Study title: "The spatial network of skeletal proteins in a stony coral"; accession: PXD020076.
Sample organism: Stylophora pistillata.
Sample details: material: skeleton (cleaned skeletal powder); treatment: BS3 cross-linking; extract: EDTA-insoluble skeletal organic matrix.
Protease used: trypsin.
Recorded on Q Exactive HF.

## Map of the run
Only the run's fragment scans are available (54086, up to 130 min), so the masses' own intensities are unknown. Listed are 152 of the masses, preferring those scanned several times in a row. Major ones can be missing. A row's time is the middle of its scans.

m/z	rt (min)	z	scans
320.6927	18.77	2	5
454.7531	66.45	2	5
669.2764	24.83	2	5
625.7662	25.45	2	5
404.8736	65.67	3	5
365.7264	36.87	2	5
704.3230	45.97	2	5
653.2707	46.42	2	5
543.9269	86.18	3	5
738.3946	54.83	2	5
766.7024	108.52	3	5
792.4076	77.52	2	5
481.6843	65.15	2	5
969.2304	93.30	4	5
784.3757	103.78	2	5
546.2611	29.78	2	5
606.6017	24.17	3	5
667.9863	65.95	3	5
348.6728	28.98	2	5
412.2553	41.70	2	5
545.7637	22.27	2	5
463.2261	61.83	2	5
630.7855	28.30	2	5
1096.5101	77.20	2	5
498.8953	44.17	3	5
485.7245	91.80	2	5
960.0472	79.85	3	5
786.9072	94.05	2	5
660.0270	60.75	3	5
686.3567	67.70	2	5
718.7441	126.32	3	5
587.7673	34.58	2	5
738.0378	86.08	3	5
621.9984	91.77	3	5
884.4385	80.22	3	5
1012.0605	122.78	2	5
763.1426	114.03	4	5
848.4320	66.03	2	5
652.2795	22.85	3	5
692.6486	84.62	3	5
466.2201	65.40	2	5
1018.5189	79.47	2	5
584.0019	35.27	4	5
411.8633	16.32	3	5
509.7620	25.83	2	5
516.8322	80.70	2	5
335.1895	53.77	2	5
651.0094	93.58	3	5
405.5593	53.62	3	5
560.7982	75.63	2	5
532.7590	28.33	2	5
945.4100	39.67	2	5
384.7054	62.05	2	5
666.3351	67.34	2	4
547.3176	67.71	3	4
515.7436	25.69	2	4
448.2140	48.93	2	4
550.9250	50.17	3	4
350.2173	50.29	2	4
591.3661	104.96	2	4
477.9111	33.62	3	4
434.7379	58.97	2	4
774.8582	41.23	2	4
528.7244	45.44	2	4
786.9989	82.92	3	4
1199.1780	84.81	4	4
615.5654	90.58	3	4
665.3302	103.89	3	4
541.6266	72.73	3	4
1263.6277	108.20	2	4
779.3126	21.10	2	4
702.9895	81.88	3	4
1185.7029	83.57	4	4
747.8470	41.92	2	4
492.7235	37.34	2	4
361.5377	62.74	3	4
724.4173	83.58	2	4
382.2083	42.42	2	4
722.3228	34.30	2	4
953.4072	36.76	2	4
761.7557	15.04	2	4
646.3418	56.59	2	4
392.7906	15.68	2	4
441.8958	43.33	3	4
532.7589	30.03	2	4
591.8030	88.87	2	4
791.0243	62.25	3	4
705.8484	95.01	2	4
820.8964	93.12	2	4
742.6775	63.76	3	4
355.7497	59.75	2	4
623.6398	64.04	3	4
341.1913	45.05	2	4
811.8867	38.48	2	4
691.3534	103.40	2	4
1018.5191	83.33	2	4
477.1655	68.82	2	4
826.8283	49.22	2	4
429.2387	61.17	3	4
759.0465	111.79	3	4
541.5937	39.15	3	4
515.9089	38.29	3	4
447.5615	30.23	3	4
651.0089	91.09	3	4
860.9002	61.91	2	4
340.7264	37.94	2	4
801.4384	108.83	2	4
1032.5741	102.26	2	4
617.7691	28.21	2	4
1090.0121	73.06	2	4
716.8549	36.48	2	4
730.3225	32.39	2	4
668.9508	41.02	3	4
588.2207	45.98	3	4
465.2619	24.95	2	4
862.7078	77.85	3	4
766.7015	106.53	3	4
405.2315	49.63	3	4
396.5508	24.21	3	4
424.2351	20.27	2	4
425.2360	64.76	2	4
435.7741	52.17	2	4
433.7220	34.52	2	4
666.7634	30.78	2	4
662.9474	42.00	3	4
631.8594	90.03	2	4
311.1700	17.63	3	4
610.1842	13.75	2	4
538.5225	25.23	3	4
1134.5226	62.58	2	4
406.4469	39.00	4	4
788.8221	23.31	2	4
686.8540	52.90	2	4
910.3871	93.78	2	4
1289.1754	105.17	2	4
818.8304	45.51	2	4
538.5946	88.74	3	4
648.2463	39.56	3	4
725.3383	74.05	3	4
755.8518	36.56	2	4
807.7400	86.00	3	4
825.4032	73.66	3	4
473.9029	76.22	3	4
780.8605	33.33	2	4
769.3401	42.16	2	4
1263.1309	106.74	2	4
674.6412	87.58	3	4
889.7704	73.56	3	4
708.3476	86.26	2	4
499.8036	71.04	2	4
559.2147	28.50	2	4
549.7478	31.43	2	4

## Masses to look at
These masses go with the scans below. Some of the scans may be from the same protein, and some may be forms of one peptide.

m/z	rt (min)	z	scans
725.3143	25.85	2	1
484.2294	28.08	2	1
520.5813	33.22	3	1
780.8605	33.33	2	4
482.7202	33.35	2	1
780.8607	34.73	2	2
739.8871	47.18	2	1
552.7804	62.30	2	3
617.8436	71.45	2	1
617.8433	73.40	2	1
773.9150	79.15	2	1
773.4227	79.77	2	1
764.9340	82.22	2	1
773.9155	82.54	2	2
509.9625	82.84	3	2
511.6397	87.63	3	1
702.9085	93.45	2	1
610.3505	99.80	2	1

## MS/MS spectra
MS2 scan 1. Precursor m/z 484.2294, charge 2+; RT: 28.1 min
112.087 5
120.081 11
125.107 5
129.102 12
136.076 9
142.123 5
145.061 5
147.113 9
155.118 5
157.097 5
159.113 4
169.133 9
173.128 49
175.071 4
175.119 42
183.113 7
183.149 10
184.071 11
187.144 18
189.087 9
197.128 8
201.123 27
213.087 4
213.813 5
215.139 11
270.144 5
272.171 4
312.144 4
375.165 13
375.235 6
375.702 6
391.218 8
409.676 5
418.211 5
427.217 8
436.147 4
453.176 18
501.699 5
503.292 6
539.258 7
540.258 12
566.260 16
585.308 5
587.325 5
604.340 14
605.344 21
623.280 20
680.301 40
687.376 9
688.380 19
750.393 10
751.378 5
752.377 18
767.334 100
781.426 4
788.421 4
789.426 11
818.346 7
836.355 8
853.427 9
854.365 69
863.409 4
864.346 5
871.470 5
Candidate: LSSGGIM(+31.99)DR
Probability: 0.85
Alternative assignments: none in contention
Assignments: 175.119 (y1), 453.176 (y3), 566.260 (y4), 623.280 (y5), 312.144 (y5^2+), 680.301 (y6), 767.334 (y7), 854.365 (y8), 201.123 (b2), 436.147 (y3-NH3), 375.165 (y7-H2O^2+), 836.355 (y8-H2O), 183.113 (b2-H2O), 270.144 (b3-H2O), 173.128 (a2), 145.061 (internal-SG), 175.071 (internal-SS), 112.087 (Imm-R-NH3)

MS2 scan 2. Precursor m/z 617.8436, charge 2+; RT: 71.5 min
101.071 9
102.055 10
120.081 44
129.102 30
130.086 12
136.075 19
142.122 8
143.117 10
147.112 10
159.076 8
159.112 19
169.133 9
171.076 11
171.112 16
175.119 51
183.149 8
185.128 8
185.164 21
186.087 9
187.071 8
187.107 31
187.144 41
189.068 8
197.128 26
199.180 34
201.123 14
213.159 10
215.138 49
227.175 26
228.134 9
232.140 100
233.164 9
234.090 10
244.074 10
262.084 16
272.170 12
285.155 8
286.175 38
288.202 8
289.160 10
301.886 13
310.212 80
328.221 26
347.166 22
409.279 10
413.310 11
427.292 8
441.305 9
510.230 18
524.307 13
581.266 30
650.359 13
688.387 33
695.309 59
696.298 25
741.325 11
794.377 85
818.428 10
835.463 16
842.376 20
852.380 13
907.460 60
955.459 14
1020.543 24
Candidate: LTIIVNAYN(+0.98)GR
Probability: 0.99
Alternative assignments: none in contention
Assignments: 175.119 (y1), 232.140 (y2), 347.166 (y3), 510.230 (y4), 581.266 (y5), 695.309 (y6), 794.377 (y7), 907.460 (y8), 1020.543 (y9), 215.138 (b2), 328.221 (b3), 441.305 (b4), 197.128 (b2-H2O), 310.212 (b3-H2O), 187.144 (a2), 413.310 (a4), 185.164 (internal-IV-CO), 186.087 (internal-NA), 199.180 (internal-II-CO), 213.159 (internal-IV), 227.175 (internal-II), 285.155 (internal-VNA), 427.292 (internal-TIIV), 136.075 (Imm-Y)

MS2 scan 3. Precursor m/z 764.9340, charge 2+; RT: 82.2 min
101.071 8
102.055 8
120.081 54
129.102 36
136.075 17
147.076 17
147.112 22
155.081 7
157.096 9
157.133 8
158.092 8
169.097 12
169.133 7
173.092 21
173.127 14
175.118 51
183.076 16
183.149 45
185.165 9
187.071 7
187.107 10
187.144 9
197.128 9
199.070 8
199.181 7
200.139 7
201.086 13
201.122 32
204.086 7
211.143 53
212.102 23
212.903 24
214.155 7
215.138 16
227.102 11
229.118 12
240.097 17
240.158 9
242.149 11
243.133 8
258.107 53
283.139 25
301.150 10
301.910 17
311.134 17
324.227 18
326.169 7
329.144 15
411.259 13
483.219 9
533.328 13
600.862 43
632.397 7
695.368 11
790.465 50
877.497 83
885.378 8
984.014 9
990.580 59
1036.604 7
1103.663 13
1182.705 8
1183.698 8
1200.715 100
Candidate: Q(+0.98)AGAPLLSGTVTATIK
Probability: 0.99
Alternative assignments: none in contention
Assignments: 147.112 (y1), 533.328 (y5), 632.397 (y6), 790.465 (y8), 877.497 (y9), 990.580 (y10), 1103.663 (y11), 1200.715 (y12), 600.862 (y12^2+), 201.086 (b2), 258.107 (b3), 329.144 (b4), 129.102 (y1-H2O), 1182.705 (y12-H2O), 1183.698 (y12-NH3), 183.076 (b2-H2O), 240.097 (b3-H2O), 311.134 (b4-H2O), 102.055 (a1), 173.092 (a2), 301.150 (a4), 169.097 (internal-AP), 173.127 (internal-LS-CO), 183.149 (internal-PL-CO), 187.144 (internal-TI-CO), 197.128 (internal-TI-H2O), 201.122 (internal-LS), 211.143 (internal-PL), 215.138 (internal-TI), 324.227 (internal-PLL), 411.259 (internal-PLLS)

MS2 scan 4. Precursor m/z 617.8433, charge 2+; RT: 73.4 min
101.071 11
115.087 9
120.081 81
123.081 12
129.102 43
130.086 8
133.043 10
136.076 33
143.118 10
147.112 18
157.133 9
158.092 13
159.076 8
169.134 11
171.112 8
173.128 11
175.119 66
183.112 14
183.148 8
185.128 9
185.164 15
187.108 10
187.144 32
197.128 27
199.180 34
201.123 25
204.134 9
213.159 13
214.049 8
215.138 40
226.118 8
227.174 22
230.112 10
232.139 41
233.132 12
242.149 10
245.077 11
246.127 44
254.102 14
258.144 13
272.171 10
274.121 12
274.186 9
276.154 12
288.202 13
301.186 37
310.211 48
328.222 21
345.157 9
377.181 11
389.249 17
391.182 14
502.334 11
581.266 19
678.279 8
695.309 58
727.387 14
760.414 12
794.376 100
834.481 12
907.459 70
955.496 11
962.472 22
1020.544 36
The same precursor as scan 2, but 2 min later. Shared peaks include that scan's b3, y1, y2, y5, y6, y7, y8 and y9.
Candidate: LTIIVNAYN(+0.98)GR
Probability: 0.98
Alternative assignments: none in contention
Assignments: 175.119 (y1), 232.139 (y2), 581.266 (y5), 695.309 (y6), 794.376 (y7), 907.459 (y8), 1020.544 (y9), 215.138 (b2), 328.222 (b3), 158.092 (y1-NH3), 678.279 (y6-NH3), 197.128 (b2-H2O), 310.211 (b3-H2O), 187.144 (a2), 185.164 (internal-IV-CO), 199.180 (internal-II-CO), 213.159 (internal-IV), 227.174 (internal-II), 136.076 (Imm-Y)

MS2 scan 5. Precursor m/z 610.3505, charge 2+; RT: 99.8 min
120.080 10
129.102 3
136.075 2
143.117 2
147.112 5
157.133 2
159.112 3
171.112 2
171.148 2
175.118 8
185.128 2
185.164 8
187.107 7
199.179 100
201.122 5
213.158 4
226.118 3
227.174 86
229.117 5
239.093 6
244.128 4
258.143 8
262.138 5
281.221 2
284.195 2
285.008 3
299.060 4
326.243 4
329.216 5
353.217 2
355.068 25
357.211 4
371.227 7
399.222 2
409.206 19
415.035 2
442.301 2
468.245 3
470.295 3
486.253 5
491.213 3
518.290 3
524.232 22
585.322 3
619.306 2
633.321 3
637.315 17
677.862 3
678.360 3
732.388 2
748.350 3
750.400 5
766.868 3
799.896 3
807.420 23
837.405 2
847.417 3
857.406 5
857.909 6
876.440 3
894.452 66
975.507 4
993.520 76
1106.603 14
Candidate: ILVSGLLDFDK
Probability: 0.99
Alternative assignments: none in contention
Assignments: 147.112 (y1), 262.138 (y2), 409.206 (y3), 524.232 (y4), 637.315 (y5), 750.400 (y6), 807.420 (y7), 894.452 (y8), 993.520 (y9), 1106.603 (y10), 227.174 (b2), 326.243 (b3), 470.295 (b5), 129.102 (y1-H2O), 244.128 (y2-H2O), 619.306 (y5-H2O), 732.388 (y6-H2O), 876.440 (y8-H2O), 975.507 (y9-H2O), 199.179 (a2), 442.301 (a5), 143.117 (internal-GL-CO), 159.112 (internal-VS-CO), 171.112 (internal-GL), 185.164 (internal-LV-CO), 187.107 (internal-VS), 201.122 (internal-LD-CO), 213.158 (internal-LV), 229.117 (internal-LD), 258.143 (internal-SGL), 284.195 (internal-GLL), 357.211 (internal-LVSG), 371.227 (internal-SGLL), 399.222 (internal-GLLD), 491.213 (internal-LDFD), 120.080 (Imm-F)

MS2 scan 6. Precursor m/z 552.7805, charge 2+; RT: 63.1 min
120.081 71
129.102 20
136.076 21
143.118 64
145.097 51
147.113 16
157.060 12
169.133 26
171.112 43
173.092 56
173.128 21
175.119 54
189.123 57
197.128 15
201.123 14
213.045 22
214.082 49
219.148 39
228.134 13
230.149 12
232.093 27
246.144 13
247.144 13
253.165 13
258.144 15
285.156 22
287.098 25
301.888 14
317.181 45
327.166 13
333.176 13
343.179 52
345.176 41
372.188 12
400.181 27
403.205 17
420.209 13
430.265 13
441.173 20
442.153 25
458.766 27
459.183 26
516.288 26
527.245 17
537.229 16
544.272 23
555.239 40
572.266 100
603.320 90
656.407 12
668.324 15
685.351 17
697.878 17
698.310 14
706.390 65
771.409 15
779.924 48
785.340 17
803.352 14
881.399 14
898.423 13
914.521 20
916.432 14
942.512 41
Candidate: TADGNIISSGIG
Probability: 0.99
Alternative assignments: none in contention
Assignments: 189.123 (y2), 246.144 (y3), 333.176 (y4), 420.209 (y5), 173.092 (b2), 459.183 (b5), 572.266 (b6), 685.351 (b7), 916.432 (b10), 171.112 (y2-H2O), 228.134 (y3-H2O), 441.173 (b5-H2O), 442.153 (b5-NH3), 555.239 (b6-NH3), 668.324 (b7-NH3), 898.423 (b10-H2O), 145.097 (a2), 544.272 (a6), 214.082 (internal-SSG-H2O), 232.093 (internal-SSG), 258.144 (internal-SGI), 285.156 (internal-GNI), 287.098 (internal-DGN), 345.176 (internal-ISSG), 400.181 (internal-DGNI)

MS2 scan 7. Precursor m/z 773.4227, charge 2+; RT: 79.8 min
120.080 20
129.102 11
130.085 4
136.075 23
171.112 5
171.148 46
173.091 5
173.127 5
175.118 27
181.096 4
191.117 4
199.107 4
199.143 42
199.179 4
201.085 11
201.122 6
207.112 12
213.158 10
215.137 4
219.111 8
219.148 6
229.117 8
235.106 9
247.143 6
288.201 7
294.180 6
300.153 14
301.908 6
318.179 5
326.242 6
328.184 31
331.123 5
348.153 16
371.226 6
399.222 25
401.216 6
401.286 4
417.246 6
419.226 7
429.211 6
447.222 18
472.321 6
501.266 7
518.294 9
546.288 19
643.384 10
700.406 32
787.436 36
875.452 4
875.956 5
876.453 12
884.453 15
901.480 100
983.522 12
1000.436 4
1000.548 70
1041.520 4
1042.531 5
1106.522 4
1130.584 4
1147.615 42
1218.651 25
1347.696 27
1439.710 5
Candidate: VVEAFVNSGGNAILR
Probability: 0.99
Alternative assignments: none in contention
Assignments: 175.118 (y1), 288.201 (y2), 401.286 (y3), 472.321 (y4), 643.384 (y6), 700.406 (y7), 787.436 (y8), 901.480 (y9), 1000.548 (y10), 1147.615 (y11), 1218.651 (y12), 1347.696 (y13), 199.143 (b2), 328.184 (b3), 399.222 (b4), 546.288 (b5), 884.453 (y9-NH3), 983.522 (y10-NH3), 1130.584 (y11-NH3), 171.148 (a2), 371.226 (a4), 518.294 (a5), 173.091 (internal-EA-CO), 191.117 (internal-AF-CO), 201.085 (internal-EA), 201.122 (internal-VE-CO), 219.111 (internal-AF), 219.148 (internal-FV-CO), 229.117 (internal-VE), 247.143 (internal-FV), 300.153 (internal-VEA), 318.179 (internal-AFV), 348.153 (internal-EAF), 447.222 (internal-VEAF), 120.080 (Imm-F)

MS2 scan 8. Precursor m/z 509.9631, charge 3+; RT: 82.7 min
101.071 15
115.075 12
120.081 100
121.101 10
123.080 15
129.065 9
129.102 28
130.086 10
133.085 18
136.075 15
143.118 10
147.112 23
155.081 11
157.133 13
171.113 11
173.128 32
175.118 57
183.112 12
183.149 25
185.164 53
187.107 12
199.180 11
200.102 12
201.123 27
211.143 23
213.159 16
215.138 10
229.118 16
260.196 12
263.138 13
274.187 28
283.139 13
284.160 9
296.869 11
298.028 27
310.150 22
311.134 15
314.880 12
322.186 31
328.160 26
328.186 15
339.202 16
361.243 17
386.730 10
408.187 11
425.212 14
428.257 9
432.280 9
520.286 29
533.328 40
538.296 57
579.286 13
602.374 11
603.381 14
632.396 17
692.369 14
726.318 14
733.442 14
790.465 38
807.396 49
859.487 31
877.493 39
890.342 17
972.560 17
Compared with scan 3, this peptide measures about 0.99 Da lighter. Recurring here: scan 3's y1, y5, y6, y8 and y9. Shifted by that mass: that scan's b2 to 200.102, b4 to 328.160.
Candidate: QAGAPLLSGTVTATIK
Probability: 0.99
Alternative assignments: none in contention
Assignments: 147.112 (y1), 260.196 (y2), 361.243 (y3), 432.280 (y4), 533.328 (y5), 632.396 (y6), 733.442 (y7), 790.465 (y8), 877.493 (y9), 200.102 (b2), 328.160 (b4), 425.212 (b5), 538.296 (b6), 129.102 (y1-H2O), 130.086 (y1-NH3), 386.730 (y8-H2O^2+), 859.487 (y9-H2O), 972.560 (y10-H2O), 310.150 (b4-H2O), 311.134 (b4-NH3), 408.187 (b5-NH3), 520.286 (b6-H2O), 101.071 (a1), 339.202 (internal-GAPL)

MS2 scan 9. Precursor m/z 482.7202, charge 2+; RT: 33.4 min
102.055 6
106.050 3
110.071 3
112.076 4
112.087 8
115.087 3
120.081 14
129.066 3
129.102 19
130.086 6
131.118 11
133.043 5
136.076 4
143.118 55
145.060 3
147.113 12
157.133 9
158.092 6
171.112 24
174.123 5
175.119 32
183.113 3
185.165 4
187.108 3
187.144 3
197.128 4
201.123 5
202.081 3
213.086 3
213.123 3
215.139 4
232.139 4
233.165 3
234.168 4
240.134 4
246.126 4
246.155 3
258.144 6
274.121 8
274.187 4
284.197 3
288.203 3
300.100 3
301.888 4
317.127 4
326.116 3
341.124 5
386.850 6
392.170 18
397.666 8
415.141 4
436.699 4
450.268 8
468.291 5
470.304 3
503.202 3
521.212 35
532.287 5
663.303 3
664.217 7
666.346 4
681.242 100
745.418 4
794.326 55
Candidate: GIIC(+57.02)EC(+57.02)GR
Probability: 0.99
Alternative assignments: none in contention
Assignments: 175.119 (y1), 232.139 (y2), 392.170 (y3), 521.212 (y4), 681.242 (y5), 341.124 (y5^2+), 794.326 (y6), 397.666 (y6^2+), 171.112 (b2), 284.197 (b3), 158.092 (y1-NH3), 503.202 (y4-H2O), 664.217 (y5-NH3), 143.118 (a2), 246.126 (internal-IC(+57.02)-CO), 274.121 (internal-IC(+57.02)), 102.055 (Imm-E), 112.087 (Imm-R-NH3), 133.043 (Imm-C(cam))

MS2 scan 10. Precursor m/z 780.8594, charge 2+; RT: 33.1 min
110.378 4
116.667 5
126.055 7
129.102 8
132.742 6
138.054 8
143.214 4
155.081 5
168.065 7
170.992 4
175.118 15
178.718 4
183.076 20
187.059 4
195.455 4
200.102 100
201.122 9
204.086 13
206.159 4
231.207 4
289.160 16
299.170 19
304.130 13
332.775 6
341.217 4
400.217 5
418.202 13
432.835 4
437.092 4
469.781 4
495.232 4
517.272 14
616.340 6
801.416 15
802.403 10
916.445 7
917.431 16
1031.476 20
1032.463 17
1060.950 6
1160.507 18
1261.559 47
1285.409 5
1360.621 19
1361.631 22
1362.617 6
Candidate: AQVTEDDGQVVENR via the M+1 peak
Probability: 0.90
Alternative assignments: none in contention
Assignments: 175.118 (y1), 289.160 (y2), 418.202 (y3), 517.272 (y4), 616.340 (y5), 801.416 (y7), 916.445 (y8), 1031.476 (y9), 1160.507 (y10), 1261.559 (y11), 1360.621 (y12), 200.102 (b2), 299.170 (b3), 400.217 (b4), 183.076 (b2-NH3), 201.122 (internal-VT), 1361.631 (y12 isotope)

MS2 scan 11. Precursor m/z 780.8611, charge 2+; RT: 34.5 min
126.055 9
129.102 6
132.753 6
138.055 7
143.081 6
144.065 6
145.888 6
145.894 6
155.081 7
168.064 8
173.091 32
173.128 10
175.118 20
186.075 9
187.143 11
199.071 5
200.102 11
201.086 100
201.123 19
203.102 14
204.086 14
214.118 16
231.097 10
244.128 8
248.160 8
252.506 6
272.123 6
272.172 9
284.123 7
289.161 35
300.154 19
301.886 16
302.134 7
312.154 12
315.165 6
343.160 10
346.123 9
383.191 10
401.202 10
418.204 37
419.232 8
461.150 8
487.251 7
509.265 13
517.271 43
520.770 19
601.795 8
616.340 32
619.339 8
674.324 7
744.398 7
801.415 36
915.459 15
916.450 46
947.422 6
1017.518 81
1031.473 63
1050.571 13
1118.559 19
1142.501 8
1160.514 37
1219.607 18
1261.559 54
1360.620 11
Candidate: AQ(+0.98)VTEDDGQVVENR
Probability: 0.98
Alternative assignments: none in contention
Assignments: 175.118 (y1), 289.161 (y2), 418.204 (y3), 517.271 (y4), 616.340 (y5), 744.398 (y6), 801.415 (y7), 916.450 (y8), 1031.473 (y9), 1160.514 (y10), 1261.559 (y11), 1360.620 (y12), 201.086 (b2), 300.154 (b3), 401.202 (b4), 1142.501 (y10-H2O), 383.191 (b4-H2O), 173.091 (a2), 173.128 (internal-VT-CO), 201.123 (internal-VT), 203.102 (internal-TE-CO), 231.097 (internal-TE), 343.160 (internal-VEN), 346.123 (internal-TED), 461.150 (internal-TEDD)

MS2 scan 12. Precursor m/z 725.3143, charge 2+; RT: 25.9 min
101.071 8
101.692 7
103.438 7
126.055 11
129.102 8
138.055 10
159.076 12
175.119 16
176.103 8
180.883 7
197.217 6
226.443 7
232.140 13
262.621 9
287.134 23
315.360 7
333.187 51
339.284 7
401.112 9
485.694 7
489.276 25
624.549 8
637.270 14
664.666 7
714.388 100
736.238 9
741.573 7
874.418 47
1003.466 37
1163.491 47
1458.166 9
Candidate: TGQC(+57.02)EC(+57.02)PQGVTGR
Probability: 0.99
Alternative assignments: none in contention
Assignments: 175.119 (y1), 232.140 (y2), 333.187 (y3), 489.276 (y5), 714.388 (y7), 874.418 (y8), 1003.466 (y9), 1163.491 (y10), 159.076 (b2), 287.134 (b3), 736.238 (b6), 637.270 (y11-H2O^2+), 101.071 (Imm-Q)

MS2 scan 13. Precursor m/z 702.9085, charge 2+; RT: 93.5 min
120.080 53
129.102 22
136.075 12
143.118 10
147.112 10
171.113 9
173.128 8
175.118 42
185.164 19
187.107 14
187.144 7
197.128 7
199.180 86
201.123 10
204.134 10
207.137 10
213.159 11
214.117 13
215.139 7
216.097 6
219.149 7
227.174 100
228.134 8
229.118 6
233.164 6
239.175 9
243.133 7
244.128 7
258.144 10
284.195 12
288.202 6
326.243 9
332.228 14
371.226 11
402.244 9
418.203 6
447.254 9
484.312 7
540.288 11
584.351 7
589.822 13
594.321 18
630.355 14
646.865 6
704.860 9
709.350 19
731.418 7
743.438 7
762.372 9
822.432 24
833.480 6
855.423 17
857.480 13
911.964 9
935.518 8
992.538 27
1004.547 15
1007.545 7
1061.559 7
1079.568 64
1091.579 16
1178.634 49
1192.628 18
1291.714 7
Relative to scan 5, this peptide measures about 185.12 Da heavier. Recurring here: that scan's b2, b3 and y1. Shifted by that mass: scan 5's y2 to 447.254 (y4 here), y3 to 594.321 (y5 here), y4 to 709.350 (y6 here), y5 to 822.432 (y7 here), y6 to 935.518 (y8 here).
Candidate: ILVSGLLDFDKGK
Probability: 0.99
Alternative assignments: none in contention
Assignments: 147.112 (y1), 204.134 (y2), 332.228 (y3), 447.254 (y4), 594.321 (y5), 709.350 (y6), 822.432 (y7), 935.518 (y8), 992.538 (y9), 1079.568 (y10), 540.288 (y10^2+), 1178.634 (y11), 589.822 (y11^2+), 1291.714 (y12), 227.174 (b2), 326.243 (b3), 129.102 (y1-H2O), 187.107 (y2-NH3), 1061.559 (y10-H2O), 199.180 (a2), 143.118 (internal-GL-CO), 171.113 (internal-GL), 185.164 (internal-LV-CO), 201.123 (internal-LD-CO), 213.159 (internal-LV), 229.118 (internal-LD), 244.128 (internal-DK), 258.144 (internal-SGL), 284.195 (internal-GLL), 371.226 (internal-SGLL), 120.080 (Imm-F)

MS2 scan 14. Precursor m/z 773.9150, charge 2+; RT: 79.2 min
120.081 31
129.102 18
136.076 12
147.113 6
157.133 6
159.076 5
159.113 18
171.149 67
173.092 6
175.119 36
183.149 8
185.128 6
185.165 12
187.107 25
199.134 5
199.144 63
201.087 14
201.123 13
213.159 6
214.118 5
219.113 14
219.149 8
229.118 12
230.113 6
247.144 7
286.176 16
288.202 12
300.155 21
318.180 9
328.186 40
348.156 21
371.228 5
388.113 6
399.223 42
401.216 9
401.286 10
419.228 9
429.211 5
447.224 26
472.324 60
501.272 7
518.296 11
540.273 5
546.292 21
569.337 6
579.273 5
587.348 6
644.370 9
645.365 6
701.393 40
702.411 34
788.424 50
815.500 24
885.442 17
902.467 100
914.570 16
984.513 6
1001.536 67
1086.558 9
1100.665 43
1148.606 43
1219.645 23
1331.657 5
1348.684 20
Compared with scan 7, this peptide measures about 0.98 Da heavier. Recurring here: that scan's b2, b3, b4, b5, y1, y2, y3 and y4. Shifted by that mass: that scan's y6 to 644.370, y7 to 701.393, y8 to 788.424, y9 to 902.467, y10 to 1001.536.
Candidate: VVEAFVNSGGN(+0.98)AILR
Probability: 0.99
Alternative assignments: none in contention
Assignments: 175.119 (y1), 288.202 (y2), 401.286 (y3), 472.324 (y4), 587.348 (y5), 644.370 (y6), 701.393 (y7), 788.424 (y8), 902.467 (y9), 1001.536 (y10), 501.272 (y10^2+), 1148.606 (y11), 1219.645 (y12), 1348.684 (y13), 199.144 (b2), 328.186 (b3), 399.223 (b4), 546.292 (b5), 645.365 (b6), 984.513 (y10-NH3), 1331.657 (y13-NH3), 885.442 (b9-H2O), 171.149 (a2), 371.228 (a4), 518.296 (a5), 157.133 (internal-AI-CO), 173.092 (internal-EA-CO), 185.128 (internal-AI), 201.087 (internal-EA), 201.123 (internal-VE-CO), 214.118 (internal-VN), 219.113 (internal-AF), 219.149 (internal-FV-CO), 229.118 (internal-VE), 247.144 (internal-FV), 300.155 (internal-VEA), 318.180 (internal-AFV), 348.156 (internal-EAF), 447.224 (internal-VEAF), 120.081 (Imm-F)

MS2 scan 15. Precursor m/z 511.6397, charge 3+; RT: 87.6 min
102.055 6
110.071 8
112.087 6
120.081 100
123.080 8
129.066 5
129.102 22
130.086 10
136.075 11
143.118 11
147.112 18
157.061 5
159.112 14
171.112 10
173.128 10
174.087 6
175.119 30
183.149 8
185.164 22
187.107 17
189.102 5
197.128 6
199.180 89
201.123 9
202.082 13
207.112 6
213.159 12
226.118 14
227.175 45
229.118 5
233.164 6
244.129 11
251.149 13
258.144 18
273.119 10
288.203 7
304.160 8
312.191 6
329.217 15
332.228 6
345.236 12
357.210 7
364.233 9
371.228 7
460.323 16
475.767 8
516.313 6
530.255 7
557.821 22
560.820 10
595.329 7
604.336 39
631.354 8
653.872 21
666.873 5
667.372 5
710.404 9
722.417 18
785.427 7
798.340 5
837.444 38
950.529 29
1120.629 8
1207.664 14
Relative to scan 13, the neutral mass is about 128.09 Da heavier. The peaks in common include scan 13's b2 and y1. Moved by the same mass: scan 13's y2 to 332.228 (y3 here), y3 to 460.323 (y4 here), y5 to 722.417 (y6 here), y6 to 837.444 (y7 here), y7 to 950.529 (y8 here).
Candidate: ILVSGLLDFDKGKK
Probability: 0.99
Alternative assignments: none in contention
Assignments: 147.112 (y1), 332.228 (y3), 460.323 (y4), 722.417 (y6), 837.444 (y7), 950.529 (y8), 475.767 (y8^2+), 1120.629 (y10), 560.820 (y10^2+), 1207.664 (y11), 604.336 (y11^2+), 653.872 (y12^2+), 227.175 (b2), 129.102 (y1-H2O), 130.086 (y1-NH3), 595.329 (y11-H2O^2+), 199.180 (a2), 143.118 (internal-GL-CO), 159.112 (internal-VS-CO), 171.112 (internal-GL), 185.164 (internal-LV-CO), 187.107 (internal-VS), 201.123 (internal-LD-CO), 213.159 (internal-LV), 229.118 (internal-LD), 244.129 (internal-DK), 258.144 (internal-SGL), 357.210 (internal-LVSG), 371.228 (internal-SGLL), 120.081 (Imm-F)

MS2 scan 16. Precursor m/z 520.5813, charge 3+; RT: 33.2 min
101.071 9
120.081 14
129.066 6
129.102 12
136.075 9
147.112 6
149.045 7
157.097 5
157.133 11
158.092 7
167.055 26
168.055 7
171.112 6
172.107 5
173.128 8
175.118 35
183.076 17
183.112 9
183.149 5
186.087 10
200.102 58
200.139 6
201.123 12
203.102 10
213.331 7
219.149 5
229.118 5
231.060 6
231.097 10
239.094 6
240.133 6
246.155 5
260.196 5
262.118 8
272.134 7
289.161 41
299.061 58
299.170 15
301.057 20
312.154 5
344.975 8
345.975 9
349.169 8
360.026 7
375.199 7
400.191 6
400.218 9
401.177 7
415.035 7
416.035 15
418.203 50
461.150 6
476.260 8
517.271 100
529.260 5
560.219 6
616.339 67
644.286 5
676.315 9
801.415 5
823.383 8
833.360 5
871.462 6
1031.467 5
Against scan 11, the neutral mass is about 0.99 Da lighter. Shared peaks include that scan's y1, y2, y3, y4, y5, y7 and y9. Shifted by that mass: that scan's b2 to 200.102, b3 to 299.170, b4 to 400.218.
Candidate: AQVTEDDGQVVENR
Probability: 0.99
Alternative assignments: none in contention
Assignments: 175.118 (y1), 289.161 (y2), 418.203 (y3), 517.271 (y4), 616.339 (y5), 801.415 (y7), 1031.467 (y9), 200.102 (b2), 299.170 (b3), 400.218 (b4), 529.260 (b5), 644.286 (b6), 158.092 (y1-NH3), 272.134 (y2-NH3), 400.191 (y3-H2O), 401.177 (y3-NH3), 183.076 (b2-NH3), 172.107 (a2), 173.128 (internal-VT-CO), 183.112 (internal-VT-H2O), 186.087 (internal-GQ), 201.123 (internal-VT), 203.102 (internal-TE-CO), 229.118 (internal-VE), 231.060 (internal-DD), 231.097 (internal-TE), 461.150 (internal-TEDD), 101.071 (Imm-Q)

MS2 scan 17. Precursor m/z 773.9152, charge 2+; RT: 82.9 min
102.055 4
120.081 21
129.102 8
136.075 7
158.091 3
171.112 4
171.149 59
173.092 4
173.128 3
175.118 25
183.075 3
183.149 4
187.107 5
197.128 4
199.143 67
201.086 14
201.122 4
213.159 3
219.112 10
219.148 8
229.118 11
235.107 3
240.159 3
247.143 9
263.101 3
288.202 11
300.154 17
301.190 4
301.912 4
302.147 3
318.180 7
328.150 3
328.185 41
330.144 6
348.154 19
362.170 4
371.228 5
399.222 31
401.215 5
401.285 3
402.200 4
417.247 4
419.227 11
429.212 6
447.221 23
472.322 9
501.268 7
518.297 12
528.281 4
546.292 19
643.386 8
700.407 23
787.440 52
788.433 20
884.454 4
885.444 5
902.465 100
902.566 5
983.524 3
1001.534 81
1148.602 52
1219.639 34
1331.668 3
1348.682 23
The same precursor as scan 14, but 4 min later. A modification may sit on another residue here, which would move the fragments between the two sites. Recurring here: that scan's y3, y4, y9, y10, y10^2+, y11, y12 and y13.
Candidate: VVEAFVN(+0.98)SGGNAILR
Probability: 0.99
Alternative assignments: none in contention
Assignments: 175.118 (y1), 288.202 (y2), 401.285 (y3), 472.322 (y4), 643.386 (y6), 700.407 (y7), 787.440 (y8), 902.465 (y9), 1001.534 (y10), 501.268 (y10^2+), 1148.602 (y11), 1219.639 (y12), 1348.682 (y13), 199.143 (b2), 328.185 (b3), 399.222 (b4), 546.292 (b5), 158.091 (y1-NH3), 884.454 (y9-H2O), 885.444 (y9-NH3), 983.524 (y10-H2O), 528.281 (b5-H2O), 171.149 (a2), 371.228 (a4), 518.297 (a5), 173.092 (internal-EA-CO), 183.075 (internal-EA-H2O), 201.086 (internal-EA), 201.122 (internal-VE-CO), 219.112 (internal-AF), 219.148 (internal-FV-CO), 229.118 (internal-VE), 247.143 (internal-FV), 300.154 (internal-VEA), 318.180 (internal-AFV), 330.144 (internal-EAF-H2O), 348.154 (internal-EAF), 362.170 (internal-FVN(+0.98)), 447.221 (internal-VEAF), 102.055 (Imm-E), 120.081 (Imm-F)

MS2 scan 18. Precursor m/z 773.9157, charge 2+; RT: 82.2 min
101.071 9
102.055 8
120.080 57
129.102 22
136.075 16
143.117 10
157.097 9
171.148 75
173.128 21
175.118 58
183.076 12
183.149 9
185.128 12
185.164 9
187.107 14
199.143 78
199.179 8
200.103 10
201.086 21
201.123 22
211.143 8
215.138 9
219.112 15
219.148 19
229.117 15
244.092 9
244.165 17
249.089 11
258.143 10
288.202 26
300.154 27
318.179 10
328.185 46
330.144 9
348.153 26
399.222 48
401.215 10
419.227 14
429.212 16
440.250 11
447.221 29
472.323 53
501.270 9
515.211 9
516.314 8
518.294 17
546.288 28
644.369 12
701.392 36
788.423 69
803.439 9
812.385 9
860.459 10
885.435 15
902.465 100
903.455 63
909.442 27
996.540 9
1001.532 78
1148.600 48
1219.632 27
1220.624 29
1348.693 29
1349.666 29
The same precursor as scan 17. A modification may sit on another residue here, which would move the fragments between the two sites. The peaks in common include that scan's y1, y2, y4, y9, y10, y10^2+, y11 and y12.
Candidate: VVEAFVNSGGN(+0.98)AILR
Probability: 0.98
Alternative assignments: none in contention
Assignments: 175.118 (y1), 288.202 (y2), 472.323 (y4), 644.369 (y6), 701.392 (y7), 788.423 (y8), 902.465 (y9), 1001.532 (y10), 501.270 (y10^2+), 1148.600 (y11), 1219.632 (y12), 199.143 (b2), 328.185 (b3), 399.222 (b4), 546.288 (b5), 903.455 (b9), 885.435 (b9-H2O), 171.148 (a2), 518.294 (a5), 183.076 (internal-EA-H2O), 185.128 (internal-AI), 201.086 (internal-EA), 201.123 (internal-VE-CO), 219.112 (internal-AF), 229.117 (internal-VE), 244.092 (internal-GN(+0.98)A), 300.154 (internal-VEA), 318.179 (internal-AFV), 330.144 (internal-EAF-H2O), 348.153 (internal-EAF), 447.221 (internal-VEAF), 102.055 (Imm-E), 120.080 (Imm-F)

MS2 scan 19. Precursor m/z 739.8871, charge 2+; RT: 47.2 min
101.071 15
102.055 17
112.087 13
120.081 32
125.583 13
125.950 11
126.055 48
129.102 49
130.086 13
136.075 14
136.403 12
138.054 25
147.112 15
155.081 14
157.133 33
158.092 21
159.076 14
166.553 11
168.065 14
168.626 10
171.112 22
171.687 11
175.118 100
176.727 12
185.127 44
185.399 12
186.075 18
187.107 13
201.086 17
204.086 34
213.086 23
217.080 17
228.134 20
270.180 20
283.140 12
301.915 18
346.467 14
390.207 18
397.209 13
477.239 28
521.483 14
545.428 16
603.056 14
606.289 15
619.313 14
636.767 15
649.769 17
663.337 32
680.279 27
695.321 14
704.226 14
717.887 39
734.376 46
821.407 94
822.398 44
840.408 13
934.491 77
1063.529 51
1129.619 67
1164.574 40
Candidate: IAETELSASVSSQR via the M+1 peak
Probability: 0.90
Alternative assignments: none in contention
Assignments: 175.118 (y1), 390.207 (y3), 477.239 (y4), 663.337 (y6), 734.376 (y7), 821.407 (y8), 934.491 (y9), 1063.529 (y10), 1164.574 (y11), 185.127 (b2), 158.092 (y1-NH3), 397.209 (b4-H2O), 157.133 (a2), 101.071 (Imm-Q), 102.055 (Imm-E), 112.087 (Imm-R-NH3)

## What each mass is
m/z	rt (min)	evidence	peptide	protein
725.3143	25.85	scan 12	TGQC(+57.02)EC(+57.02)PQGVTGR	LanA
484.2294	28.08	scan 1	LSSGGIM(+31.99)DR	FAT4
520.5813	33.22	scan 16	AQVTEDDGQVVENR	FAT4
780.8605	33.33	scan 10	AQVTEDDGQVVENR via the M+1 peak	FAT4
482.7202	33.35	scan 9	GIIC(+57.02)EC(+57.02)GR	FAT4
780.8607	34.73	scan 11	AQ(+0.98)VTEDDGQVVENR	FAT4
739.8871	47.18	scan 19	IAETELSASVSSQR via the M+1 peak	LanA
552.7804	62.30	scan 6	TADGNIISSGIG	FAT4
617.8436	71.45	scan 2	LTIIVNAYN(+0.98)GR	FAT4
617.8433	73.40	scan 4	LTIIVNAYN(+0.98)GR	FAT4
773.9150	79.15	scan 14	VVEAFVNSGGN(+0.98)AILR	FAT4
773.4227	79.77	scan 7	VVEAFVNSGGNAILR	FAT4
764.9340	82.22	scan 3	Q(+0.98)AGAPLLSGTVTATIK	FAT4
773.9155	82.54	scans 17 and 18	VVEAFVN(+0.98)SGGNAILR	FAT4
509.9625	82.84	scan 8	QAGAPLLSGTVTATIK	FAT4
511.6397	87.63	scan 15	ILVSGLLDFDKGKK	FAT4
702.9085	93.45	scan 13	ILVSGLLDFDKGK	FAT4
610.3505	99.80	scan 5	ILVSGLLDFDK	FAT4

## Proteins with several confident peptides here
- Scans 1, 2, 3, 4, 5, 6, 7, 8, 9, 10, 11, 13, 14, 15, 16, 17 and 18: 10 peptides of Protocadherin Fat 4 (FAT4, A0A2B4T2G2). These scans cover residues 2926-2941, 3009-3022, 3283-3293, 3450-3458, 3566-3573, 3697-3710 and 3974-4000 of its 4500 residues.
- Scans 12 and 19: 2 peptides of Laminin subunit alpha-1 (LanA, A0A2B4SHC7). These scans cover residues 1615-1628 and 2030-2042 of its 3556 residues.